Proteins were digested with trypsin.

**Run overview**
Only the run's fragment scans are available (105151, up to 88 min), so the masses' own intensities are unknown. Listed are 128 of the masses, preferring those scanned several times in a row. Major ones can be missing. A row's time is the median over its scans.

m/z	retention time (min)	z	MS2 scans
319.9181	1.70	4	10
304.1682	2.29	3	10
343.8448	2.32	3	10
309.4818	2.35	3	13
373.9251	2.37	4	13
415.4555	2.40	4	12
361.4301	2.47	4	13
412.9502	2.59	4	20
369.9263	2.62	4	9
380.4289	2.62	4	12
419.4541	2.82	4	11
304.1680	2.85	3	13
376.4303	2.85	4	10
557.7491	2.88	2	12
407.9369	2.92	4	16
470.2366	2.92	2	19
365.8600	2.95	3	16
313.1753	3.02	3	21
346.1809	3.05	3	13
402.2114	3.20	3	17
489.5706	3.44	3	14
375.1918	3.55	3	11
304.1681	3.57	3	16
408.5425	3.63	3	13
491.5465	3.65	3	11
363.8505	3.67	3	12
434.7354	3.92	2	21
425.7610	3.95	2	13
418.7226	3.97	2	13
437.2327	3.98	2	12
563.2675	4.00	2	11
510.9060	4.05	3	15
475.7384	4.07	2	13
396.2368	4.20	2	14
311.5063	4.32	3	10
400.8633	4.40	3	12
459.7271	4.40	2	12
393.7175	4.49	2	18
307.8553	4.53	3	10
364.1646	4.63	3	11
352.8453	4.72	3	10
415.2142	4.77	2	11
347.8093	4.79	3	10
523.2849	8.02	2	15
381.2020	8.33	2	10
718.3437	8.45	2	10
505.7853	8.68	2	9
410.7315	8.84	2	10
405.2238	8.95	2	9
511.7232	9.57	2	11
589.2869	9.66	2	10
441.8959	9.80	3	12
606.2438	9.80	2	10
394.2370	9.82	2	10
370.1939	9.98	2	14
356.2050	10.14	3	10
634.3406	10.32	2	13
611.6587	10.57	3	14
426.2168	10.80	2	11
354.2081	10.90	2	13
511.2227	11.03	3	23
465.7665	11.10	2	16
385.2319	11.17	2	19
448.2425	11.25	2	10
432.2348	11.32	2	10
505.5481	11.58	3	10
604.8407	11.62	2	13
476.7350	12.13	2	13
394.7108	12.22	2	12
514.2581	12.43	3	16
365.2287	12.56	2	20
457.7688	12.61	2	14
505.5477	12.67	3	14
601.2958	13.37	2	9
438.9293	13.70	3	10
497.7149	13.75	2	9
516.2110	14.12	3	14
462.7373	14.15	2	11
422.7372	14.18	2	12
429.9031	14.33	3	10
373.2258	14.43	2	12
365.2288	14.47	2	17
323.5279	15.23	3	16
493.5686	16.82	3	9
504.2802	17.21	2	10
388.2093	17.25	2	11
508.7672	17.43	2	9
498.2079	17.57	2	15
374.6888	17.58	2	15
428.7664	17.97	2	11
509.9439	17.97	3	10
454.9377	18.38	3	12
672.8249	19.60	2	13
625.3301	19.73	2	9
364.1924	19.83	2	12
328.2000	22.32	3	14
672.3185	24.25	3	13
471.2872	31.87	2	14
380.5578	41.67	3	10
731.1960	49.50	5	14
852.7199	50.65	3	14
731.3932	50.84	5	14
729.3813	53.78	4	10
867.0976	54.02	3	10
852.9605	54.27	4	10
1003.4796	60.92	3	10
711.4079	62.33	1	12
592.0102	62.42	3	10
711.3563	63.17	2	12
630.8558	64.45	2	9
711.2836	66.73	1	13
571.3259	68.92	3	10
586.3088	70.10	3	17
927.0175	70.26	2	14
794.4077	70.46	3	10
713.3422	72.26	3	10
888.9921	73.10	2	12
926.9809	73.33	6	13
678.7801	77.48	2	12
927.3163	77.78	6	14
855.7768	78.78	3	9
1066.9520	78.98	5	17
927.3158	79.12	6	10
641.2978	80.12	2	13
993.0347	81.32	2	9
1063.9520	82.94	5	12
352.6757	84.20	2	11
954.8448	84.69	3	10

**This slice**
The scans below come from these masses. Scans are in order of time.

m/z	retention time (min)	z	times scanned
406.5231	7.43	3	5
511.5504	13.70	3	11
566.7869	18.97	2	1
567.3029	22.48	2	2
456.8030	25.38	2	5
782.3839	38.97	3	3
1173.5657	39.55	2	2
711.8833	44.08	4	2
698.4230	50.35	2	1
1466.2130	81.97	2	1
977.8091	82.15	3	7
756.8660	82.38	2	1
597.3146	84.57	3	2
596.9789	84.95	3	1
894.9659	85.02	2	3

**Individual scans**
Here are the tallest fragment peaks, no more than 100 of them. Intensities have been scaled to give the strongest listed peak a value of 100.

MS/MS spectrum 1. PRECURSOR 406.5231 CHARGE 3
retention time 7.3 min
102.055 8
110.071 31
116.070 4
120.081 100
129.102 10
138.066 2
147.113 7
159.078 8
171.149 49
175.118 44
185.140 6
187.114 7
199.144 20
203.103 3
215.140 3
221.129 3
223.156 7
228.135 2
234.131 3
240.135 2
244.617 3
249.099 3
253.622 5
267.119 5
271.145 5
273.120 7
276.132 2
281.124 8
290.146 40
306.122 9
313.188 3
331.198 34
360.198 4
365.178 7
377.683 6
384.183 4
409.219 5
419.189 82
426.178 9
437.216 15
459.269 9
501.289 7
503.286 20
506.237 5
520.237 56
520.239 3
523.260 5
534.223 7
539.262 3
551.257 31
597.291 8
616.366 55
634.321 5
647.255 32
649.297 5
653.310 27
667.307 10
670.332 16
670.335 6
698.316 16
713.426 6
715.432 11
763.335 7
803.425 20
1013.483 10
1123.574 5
Annotation:
102.055: imm E
110.071: imm H
120.081: imm F
159.078: a2
175.118: y1
228.135: internal-IN
273.120: y2-NH3
276.132: b5^2
290.146: y2
306.122: b3-H2O
409.219: a4
419.189: y3
437.216: b4
520.237: y4
523.260: a5
551.257: b5
649.297: y5-H2O
667.307: y5
763.335: y6-H2O
1013.483: y8-H2O
What it could be:
- GEHINFTEDR | very strong

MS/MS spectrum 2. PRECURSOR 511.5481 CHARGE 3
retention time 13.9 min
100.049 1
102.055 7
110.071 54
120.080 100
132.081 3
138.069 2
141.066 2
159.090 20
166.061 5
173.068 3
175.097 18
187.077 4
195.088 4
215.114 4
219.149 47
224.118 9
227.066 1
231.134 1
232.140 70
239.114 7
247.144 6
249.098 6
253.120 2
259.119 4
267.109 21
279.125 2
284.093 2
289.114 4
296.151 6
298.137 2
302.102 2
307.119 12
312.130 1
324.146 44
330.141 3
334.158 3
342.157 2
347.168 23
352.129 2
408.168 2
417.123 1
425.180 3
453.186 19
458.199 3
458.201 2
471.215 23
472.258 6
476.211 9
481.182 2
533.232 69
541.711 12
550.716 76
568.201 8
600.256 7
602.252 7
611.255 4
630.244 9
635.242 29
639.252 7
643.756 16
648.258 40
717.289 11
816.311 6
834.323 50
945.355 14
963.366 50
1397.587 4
Annotation: none
What it could be: none found

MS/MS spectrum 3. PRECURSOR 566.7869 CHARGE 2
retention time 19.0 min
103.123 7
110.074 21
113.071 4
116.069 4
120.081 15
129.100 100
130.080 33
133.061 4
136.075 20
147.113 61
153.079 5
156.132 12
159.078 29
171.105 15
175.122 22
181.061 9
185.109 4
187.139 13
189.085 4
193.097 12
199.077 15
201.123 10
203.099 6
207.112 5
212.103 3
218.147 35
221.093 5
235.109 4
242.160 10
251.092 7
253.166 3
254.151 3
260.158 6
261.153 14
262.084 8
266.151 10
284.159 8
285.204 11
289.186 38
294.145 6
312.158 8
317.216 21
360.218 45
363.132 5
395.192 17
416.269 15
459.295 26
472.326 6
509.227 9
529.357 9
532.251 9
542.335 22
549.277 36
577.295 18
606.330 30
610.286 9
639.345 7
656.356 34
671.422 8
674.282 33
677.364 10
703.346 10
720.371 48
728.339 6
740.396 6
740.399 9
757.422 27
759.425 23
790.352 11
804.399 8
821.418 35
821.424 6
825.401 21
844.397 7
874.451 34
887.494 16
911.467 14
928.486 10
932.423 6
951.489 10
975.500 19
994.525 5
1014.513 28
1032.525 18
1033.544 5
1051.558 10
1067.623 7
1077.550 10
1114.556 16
Annotation:
147.113: y1
181.061: b2-H2O
201.123: y2-NH3
218.147: y2
284.159: a3
289.186: y3
294.145: b3-H2O
312.158: b3
360.218: y4
363.132: internal-TNM[+15.9949]
395.192: b4-H2O
459.295: y5
509.227: b5-H2O
606.330: y6
610.286: b6-CH4SO
674.282: b6
703.346: y7-NH3
720.371: y7
757.422: y8-CH4SO
804.399: y8-NH3
821.418: y8
844.397: b8
What it could be:
- [-17.0265]-QSLTNM[+15.9949]VAAAK | very strong

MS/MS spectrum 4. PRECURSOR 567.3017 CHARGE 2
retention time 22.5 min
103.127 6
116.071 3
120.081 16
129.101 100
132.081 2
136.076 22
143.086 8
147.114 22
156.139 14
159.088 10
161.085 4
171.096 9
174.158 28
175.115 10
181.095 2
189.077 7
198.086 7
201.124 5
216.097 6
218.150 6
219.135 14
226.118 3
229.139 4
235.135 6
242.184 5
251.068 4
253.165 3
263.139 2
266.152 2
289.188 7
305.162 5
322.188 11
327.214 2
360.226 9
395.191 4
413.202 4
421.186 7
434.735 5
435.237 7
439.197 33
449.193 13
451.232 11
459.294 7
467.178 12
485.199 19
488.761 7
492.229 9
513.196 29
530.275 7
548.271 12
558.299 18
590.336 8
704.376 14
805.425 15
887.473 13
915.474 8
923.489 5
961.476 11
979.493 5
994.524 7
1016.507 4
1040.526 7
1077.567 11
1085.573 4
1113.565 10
Compared with scan 3, the neutral mass is about 1.03 Da heavier. Shared peaks include that scan's y1, y2, y3, y4 and y5.
Annotation:
129.101: y1-H2O
147.114: y1
198.086: b2-H2O
201.124: y2-NH3
216.097: b2
218.150: y2
289.188: y3
360.226: y4
413.202: b4-NH3
459.294: y5
558.299: precursor-H2O^2
590.336: y6
704.376: y7
805.425: y8
What it could be:
- QSLTNMVAAAK | very strong

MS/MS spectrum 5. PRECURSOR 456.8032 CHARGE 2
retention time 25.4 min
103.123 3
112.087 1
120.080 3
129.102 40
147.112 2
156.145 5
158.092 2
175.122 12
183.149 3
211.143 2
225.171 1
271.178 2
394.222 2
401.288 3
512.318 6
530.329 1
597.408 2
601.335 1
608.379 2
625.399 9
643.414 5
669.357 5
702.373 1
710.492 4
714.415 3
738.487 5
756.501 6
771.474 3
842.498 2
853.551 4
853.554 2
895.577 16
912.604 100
Annotation:
112.087: imm R-NH3
158.092: y1-NH3
175.122: y1
271.178: y2-NH3
401.288: y3
512.318: b4
530.329: y4
597.408: a5
608.379: b5-NH3
625.399: b5
643.414: y5
710.492: a6
738.487: b6
756.501: y6
912.604: precursor
What it could be:
- RLIELIR | strong

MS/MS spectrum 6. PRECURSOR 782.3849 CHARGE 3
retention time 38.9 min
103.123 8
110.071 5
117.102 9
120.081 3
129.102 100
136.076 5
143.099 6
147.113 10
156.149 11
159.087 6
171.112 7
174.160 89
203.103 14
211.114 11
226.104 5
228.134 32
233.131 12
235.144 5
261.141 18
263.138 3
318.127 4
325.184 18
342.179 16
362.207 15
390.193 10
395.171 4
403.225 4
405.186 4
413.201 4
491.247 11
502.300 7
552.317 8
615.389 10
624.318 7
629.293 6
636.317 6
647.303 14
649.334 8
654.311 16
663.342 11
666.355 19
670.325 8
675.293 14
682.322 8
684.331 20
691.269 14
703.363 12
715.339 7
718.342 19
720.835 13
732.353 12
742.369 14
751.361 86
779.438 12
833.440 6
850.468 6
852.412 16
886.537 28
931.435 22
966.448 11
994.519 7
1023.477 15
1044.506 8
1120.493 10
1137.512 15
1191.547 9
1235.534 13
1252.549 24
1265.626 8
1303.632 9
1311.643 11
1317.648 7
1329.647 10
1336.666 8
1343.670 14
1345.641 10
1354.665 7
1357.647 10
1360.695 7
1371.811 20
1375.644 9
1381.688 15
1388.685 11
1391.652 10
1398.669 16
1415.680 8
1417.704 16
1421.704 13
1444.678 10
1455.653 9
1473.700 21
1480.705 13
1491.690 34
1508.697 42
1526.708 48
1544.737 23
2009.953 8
Annotation:
129.102: y1-H2O
136.076: imm Y
147.113: y1
228.134: b2
342.179: b3
362.207: y3
491.247: y4
552.317: b5
649.334: b6-NH3
654.311: y5
666.355: b6
751.361: y6
779.438: b7
833.440: b8-NH3
850.468: b8
852.412: y7
966.448: y8
994.519: b10
1023.477: y9
1120.493: y10-NH3
1137.512: y10
1235.534: y11-NH3
1252.549: y11
What it could be:
- VQNPLNLASGVDNGNTPYETNK | very strong

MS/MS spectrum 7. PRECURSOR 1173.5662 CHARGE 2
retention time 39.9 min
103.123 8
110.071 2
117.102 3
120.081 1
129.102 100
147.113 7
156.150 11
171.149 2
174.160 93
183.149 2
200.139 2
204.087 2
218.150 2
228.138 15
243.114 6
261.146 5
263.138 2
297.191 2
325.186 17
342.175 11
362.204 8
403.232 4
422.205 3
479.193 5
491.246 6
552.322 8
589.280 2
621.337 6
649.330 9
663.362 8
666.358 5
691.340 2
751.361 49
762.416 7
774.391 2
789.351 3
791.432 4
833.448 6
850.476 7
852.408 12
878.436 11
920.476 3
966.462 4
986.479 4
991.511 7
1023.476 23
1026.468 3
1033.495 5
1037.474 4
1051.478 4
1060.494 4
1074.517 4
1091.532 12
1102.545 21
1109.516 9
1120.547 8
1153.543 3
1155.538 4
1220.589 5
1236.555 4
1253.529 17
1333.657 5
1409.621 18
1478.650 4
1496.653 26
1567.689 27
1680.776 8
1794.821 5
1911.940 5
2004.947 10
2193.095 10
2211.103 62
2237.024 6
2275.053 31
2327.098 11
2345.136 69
Against scan 6, the neutral mass is about 0.98 Da heavier. Recurring here: that scan's b8, y1, y3, y4, y6, y7, y8 and y9. Shifted by that mass: scan 6's y11 to 1253.529.
Annotation:
129.102: y1-H2O
147.113: y1
200.139: a2
228.138: b2
325.186: internal-NPL
342.175: b3
362.204: y3
422.205: b4-NH3
491.246: y4
552.322: b5
649.330: b6-NH3
666.358: b6
751.361: y6
762.416: b7-NH3
833.448: b8-NH3
850.476: b8
852.408: y7
920.476: b9-NH3
966.462: y8
1023.476: y9
1051.478: y20-NH3^2
1253.529: y11
1409.621: y13
1478.650: y14-H2O
1496.653: y14
1567.689: y15
1680.776: y16
1794.821: y17
2004.947: y19
What it could be:
- VQNPLNLASGVDN[+0.9840]GNTPYETNK | very strong

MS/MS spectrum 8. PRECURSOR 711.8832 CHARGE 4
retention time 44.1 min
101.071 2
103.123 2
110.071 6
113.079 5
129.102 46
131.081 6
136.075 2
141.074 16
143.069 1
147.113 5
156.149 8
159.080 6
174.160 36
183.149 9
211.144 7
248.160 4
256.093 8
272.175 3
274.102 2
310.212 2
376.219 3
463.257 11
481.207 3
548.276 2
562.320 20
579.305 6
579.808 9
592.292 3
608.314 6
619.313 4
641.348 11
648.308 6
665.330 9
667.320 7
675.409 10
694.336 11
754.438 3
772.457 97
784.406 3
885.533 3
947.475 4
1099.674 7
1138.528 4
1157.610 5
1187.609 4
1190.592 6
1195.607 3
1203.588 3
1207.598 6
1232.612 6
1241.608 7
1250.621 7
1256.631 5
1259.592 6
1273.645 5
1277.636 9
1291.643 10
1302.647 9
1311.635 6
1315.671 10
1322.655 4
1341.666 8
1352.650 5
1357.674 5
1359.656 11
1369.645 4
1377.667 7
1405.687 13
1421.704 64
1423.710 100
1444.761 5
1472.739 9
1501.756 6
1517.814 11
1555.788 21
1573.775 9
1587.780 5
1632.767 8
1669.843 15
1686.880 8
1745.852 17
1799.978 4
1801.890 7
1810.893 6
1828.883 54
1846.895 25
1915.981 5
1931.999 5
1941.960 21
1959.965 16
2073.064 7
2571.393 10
Annotation:
101.071: imm Q
110.071: imm H
129.102: y1-H2O
131.081: a2
147.113: y1
248.160: y2
256.093: b3-H2O
274.102: b3
310.212: internal-PLV
376.219: y3
463.257: y4
562.320: y5
619.313: b12^2
665.330: internal-PTTEHV
667.320: b14-H2O^2
675.409: y6
754.438: y7-H2O
772.457: y7
885.533: y8
1099.674: y10
1138.528: b11
1632.767: b17
1745.852: b18
1828.883: b19-H2O
1846.895: b19
1941.960: b20-H2O
1959.965: b20
2073.064: b21
2571.393: y25
What it could be:
- GTDPTTEHVTVVGGHSGITILPLVSQTK | very strong

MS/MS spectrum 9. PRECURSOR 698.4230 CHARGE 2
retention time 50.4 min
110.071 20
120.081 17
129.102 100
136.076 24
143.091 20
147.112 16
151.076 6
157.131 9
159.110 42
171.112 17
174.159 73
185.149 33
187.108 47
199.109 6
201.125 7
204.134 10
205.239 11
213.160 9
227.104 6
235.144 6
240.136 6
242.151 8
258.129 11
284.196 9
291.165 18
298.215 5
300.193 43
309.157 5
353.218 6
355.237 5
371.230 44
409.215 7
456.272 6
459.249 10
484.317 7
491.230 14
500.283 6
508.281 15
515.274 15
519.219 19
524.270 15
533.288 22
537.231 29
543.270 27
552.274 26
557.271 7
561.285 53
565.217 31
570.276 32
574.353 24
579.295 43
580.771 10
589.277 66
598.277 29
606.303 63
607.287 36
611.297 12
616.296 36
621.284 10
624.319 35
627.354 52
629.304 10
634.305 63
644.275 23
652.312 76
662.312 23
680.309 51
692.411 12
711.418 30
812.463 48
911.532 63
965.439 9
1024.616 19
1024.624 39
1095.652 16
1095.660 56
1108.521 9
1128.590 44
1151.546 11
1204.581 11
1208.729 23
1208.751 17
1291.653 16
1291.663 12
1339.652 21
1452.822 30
Annotation:
110.071: imm H
129.102: y1-H2O
147.112: y1
159.110: a2
187.108: b2
204.134: y2
284.196: internal-VIA
291.165: y3
298.215: internal-IAI
300.193: b3
353.218: b4-H2O
371.230: b4
456.272: y9^2
484.317: b5
574.353: y6
711.418: y7
812.463: y8
911.532: y9
1024.616: y10
1095.652: y11
1208.729: y12
What it could be:
- SVIAIVTHGILSGK as its M+1 isotope | very strong

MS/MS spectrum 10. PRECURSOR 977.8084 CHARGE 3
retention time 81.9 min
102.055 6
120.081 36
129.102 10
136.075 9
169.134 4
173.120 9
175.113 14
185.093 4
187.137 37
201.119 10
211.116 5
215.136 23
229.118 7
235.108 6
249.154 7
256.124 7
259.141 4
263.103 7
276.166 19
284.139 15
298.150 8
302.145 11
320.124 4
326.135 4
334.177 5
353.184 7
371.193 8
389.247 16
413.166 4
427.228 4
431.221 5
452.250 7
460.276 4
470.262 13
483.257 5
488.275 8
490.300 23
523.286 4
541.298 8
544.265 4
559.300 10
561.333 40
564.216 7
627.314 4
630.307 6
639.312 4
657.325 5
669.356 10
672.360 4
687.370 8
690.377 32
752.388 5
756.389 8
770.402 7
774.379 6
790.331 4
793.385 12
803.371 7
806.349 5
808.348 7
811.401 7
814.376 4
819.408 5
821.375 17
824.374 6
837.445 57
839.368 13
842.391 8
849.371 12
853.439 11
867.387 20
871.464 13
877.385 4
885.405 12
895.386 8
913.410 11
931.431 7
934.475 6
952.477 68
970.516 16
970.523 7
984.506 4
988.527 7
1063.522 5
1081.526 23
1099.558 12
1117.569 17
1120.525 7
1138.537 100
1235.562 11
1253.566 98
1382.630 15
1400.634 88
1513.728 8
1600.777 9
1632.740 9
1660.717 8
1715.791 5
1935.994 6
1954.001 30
Annotation:
102.055: imm E
120.081: imm F
215.136: b2
229.118: internal-VE
235.108: internal-FD-CO
259.141: y2-NH3
263.103: internal-FD
276.166: y2
320.124: internal-FDG
371.193: b4-H2O
389.247: y3
460.276: a5
470.262: b5-H2O
488.275: b5
490.300: y4
541.298: b6-H2O
559.300: b6
561.333: y5
669.356: b7-H2O
672.360: y6-H2O
687.370: b7
690.377: y6
770.402: b8-H2O
837.445: y7
849.371: y15-H2O^2
871.464: b9-H2O
934.475: y8-H2O
952.477: y8
970.523: b10-H2O
988.527: b10
1063.522: y9-H2O
1081.526: y9
1099.558: b11-H2O
1117.569: b11
1120.525: y10-H2O
1138.537: y10
1235.562: y11-H2O
1253.566: y11
1382.630: y12-H2O
1400.634: y12
1513.728: y13
1600.777: y14
1715.791: y15
What it could be:
- TLSSVAQTTVEVDSLFDGEDFEATITR | very strong

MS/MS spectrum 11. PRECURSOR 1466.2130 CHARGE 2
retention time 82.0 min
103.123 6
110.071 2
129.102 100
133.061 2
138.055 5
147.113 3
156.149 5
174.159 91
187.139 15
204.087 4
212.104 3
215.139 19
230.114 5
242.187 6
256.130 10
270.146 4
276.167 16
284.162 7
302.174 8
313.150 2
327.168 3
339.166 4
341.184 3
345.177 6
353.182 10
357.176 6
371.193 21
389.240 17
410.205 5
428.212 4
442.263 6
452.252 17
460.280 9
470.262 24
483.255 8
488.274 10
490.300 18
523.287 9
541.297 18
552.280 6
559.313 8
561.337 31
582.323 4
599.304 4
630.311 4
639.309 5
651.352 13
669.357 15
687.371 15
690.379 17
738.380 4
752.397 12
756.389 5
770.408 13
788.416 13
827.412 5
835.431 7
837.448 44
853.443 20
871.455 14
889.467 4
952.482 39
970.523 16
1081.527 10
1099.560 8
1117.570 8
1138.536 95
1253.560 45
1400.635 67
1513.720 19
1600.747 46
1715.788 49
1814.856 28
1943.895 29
Same neutral mass as scan 10, at another charge and at about the same time. Recurring here: that scan's y8, y9, y10, y11, y12, y13, y14 and y15.
Annotation:
212.104: internal-QT-H2O
215.139: b2
230.114: internal-QT
276.167: y2
284.162: b3-H2O
302.174: b3
345.177: internal-SSVA
371.193: b4-H2O
460.280: a5
470.262: b5-H2O
488.274: b5
490.300: y4
541.297: b6-H2O
559.313: b6
561.337: y5
669.357: b7-H2O
687.371: b7
690.379: y6
770.408: b8-H2O
788.416: b8
837.448: y7
871.455: b9-H2O
889.467: b9
952.482: y8
970.523: b10-H2O
1081.527: y9
1099.560: b11-H2O
1117.570: b11
1138.536: y10
1253.560: y11
1400.635: y12
1513.720: y13
1600.747: y14
1715.788: y15
1814.856: y16
1943.895: y17
What it could be:
- TLSSVAQTTVEVDSLFDGEDFEATITR | very strong

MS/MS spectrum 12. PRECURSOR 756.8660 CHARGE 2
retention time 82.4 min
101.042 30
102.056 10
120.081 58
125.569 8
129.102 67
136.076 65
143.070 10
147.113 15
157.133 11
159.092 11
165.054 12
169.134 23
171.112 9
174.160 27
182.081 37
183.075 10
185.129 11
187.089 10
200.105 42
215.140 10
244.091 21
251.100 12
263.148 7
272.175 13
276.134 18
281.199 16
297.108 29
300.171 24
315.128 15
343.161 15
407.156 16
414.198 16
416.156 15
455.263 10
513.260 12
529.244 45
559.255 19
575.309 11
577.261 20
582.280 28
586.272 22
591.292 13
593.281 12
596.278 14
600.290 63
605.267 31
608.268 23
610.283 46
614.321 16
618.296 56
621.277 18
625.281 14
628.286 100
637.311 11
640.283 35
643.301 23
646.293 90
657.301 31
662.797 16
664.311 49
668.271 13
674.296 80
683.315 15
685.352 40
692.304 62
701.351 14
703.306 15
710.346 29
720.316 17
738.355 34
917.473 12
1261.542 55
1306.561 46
Annotation: none
What it could be: not identified

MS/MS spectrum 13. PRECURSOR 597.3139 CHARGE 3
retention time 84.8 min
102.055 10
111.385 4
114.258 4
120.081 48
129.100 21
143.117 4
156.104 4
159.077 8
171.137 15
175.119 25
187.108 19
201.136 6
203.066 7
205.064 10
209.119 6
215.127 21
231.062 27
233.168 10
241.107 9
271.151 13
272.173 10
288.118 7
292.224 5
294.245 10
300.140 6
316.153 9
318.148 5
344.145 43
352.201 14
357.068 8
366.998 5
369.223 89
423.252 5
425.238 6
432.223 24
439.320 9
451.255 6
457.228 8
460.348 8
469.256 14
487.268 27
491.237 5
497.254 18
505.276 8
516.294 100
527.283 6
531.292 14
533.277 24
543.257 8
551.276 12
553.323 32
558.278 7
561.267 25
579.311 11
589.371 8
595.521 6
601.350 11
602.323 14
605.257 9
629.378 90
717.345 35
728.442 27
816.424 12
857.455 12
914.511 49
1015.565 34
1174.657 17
Annotation:
102.055: imm E
120.081: imm F
159.077: internal-TG
175.119: y1
203.066: a2
205.064: internal-TC
231.062: b2
272.173: y2
288.118: internal-TGE
300.140: internal-ITC-H2O
316.153: a3
318.148: internal-ITC
344.145: b3
352.201: y3-NH3
369.223: y3
457.228: b4
516.294: y4
558.278: b5
629.378: y5
728.442: y6
914.511: y8
1015.565: y9
What it could be:
- DDLITCLTGEVIFPPR as its M+1 isotope | very strong

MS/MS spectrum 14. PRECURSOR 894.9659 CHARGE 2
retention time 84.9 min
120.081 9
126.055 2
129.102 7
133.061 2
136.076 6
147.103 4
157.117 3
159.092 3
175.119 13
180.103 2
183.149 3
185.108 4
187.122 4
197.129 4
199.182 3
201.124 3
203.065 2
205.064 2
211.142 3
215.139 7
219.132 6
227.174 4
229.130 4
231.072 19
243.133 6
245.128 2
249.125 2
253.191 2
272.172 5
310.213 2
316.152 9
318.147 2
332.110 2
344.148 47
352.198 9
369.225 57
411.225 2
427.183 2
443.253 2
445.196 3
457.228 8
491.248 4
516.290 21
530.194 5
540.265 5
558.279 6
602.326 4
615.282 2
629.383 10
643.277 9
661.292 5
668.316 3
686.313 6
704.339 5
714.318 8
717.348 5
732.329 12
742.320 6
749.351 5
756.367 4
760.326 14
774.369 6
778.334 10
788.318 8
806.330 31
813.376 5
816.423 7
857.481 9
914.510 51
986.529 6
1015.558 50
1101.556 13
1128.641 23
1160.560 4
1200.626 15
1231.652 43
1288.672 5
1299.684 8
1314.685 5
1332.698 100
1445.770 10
Annotation:
120.081: imm F
175.119: y1
197.129: internal-IT-H2O
199.182: internal-LI-CO
203.065: a2
205.064: internal-TC
215.139: internal-IT
227.174: internal-LI
245.128: internal-FP
272.172: y2
316.152: a3
318.147: internal-ITC
344.148: b3
352.198: y3-NH3
369.225: y3
443.253: internal-DLIT
457.228: b4
516.290: y4
540.265: b5-H2O
558.279: b5
629.383: y5
643.277: b6-H2O
661.292: b6
756.367: b7-H2O
774.369: b7
857.481: y7
914.510: y8
1015.558: y9
1128.641: y10
1160.560: b11
1231.652: y11
1314.685: y12-H2O
1332.698: y12
1445.770: y13
What it could be:
- DDLITCLTGEVIFPPR | very strong

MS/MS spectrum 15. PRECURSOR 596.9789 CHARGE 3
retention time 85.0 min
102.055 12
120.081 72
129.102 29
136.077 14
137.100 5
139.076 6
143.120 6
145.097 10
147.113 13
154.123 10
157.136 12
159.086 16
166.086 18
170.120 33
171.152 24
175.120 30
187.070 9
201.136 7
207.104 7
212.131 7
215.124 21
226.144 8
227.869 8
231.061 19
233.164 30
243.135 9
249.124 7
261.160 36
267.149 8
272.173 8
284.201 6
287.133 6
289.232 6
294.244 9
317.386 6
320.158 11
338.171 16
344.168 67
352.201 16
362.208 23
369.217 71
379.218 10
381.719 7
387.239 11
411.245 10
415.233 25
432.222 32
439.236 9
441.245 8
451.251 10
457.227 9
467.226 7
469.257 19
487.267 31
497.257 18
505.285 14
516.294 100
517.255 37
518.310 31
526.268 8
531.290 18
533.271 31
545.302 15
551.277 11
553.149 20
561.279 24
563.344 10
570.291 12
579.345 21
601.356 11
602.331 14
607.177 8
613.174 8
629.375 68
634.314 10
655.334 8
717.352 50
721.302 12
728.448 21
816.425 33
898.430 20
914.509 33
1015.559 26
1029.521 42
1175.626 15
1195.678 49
Same neutral mass as scan 14, in a different charge state and at about the same time. Shared peaks include that scan's b4, y1, y2, y4, y5, y8 and y9.
Annotation:
102.055: imm E
120.081: imm F
175.120: y1
231.061: b2
272.173: y2
352.201: y3-NH3
457.227: b4
516.294: y4
629.375: y5
728.448: y6
914.509: y8
1015.559: y9
What it could be:
- DDLITCLTGEVIFPPR | very strong
Likely also present: FTLEVVDAVVDAVGAER (3+, m/z 597.32): b2 249.124, b3 362.208, y4 432.222, y5 531.290, y7 717.352, y8 816.425

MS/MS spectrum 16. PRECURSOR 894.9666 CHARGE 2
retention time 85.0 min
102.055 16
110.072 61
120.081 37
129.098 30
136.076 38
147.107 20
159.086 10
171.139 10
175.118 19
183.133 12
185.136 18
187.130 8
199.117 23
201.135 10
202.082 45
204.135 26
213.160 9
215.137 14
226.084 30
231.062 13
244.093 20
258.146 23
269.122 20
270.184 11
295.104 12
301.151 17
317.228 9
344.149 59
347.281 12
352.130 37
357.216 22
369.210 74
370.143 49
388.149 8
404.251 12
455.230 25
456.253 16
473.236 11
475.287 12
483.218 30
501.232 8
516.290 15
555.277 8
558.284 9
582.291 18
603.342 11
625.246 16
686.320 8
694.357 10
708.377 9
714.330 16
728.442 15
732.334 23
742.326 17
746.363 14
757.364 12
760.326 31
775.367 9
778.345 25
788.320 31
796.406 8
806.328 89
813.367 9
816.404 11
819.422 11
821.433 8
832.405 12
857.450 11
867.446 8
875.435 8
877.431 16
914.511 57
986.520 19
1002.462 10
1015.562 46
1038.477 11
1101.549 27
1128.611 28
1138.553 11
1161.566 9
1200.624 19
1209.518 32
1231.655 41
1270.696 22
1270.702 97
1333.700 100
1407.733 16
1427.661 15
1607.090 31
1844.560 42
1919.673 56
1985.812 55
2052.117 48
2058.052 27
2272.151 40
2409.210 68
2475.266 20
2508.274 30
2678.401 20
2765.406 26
The same precursor as scan 14 and at about the same time. The peaks in common include scan 14's b3, b5, y1, y4, y8, y9 and y11.
Annotation:
102.055: imm E
120.081: imm F
175.118: y1
231.062: b2
344.149: b3
516.290: y4
558.284: b5
728.442: y6
875.435: b8
914.511: y8
1015.562: y9
1231.655: y11
What it could be:
- DDLITCLTGEVIFPPR | strong
Likely also present: ENSGLVVISGIVHDVSGYITEHPGGETLLQASLGK (4+, m/z 894.97): y2 204.135, b2 244.093, b4 388.149, y4 404.251, y5 475.287, b5 501.232, y13 1270.702, y20 2058.052, y22 2272.151, y23 2409.210, y24 2508.274, y26 2678.401, y27 2765.406

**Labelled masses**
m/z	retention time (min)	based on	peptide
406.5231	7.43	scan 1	GEHINFTEDR
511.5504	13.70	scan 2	no label
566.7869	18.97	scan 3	[-17.0265]-QSLTNM[+15.9949]VAAAK
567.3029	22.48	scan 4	QSLTNMVAAAK
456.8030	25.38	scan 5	RLIELIR
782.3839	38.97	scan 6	VQNPLNLASGVDNGNTPYETNK
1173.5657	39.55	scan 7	VQNPLNLASGVDN[+0.9840]GNTPYETNK
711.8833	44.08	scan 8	GTDPTTEHVTVVGGHSGITILPLVSQTK
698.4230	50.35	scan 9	SVIAIVTHGILSGK as its M+1 isotope
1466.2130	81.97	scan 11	TLSSVAQTTVEVDSLFDGEDFEATITR
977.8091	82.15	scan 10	TLSSVAQTTVEVDSLFDGEDFEATITR
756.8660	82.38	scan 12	no label
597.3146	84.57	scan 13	DDLITCLTGEVIFPPR as its M+1 isotope
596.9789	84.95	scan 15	DDLITCLTGEVIFPPR
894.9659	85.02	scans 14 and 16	DDLITCLTGEVIFPPR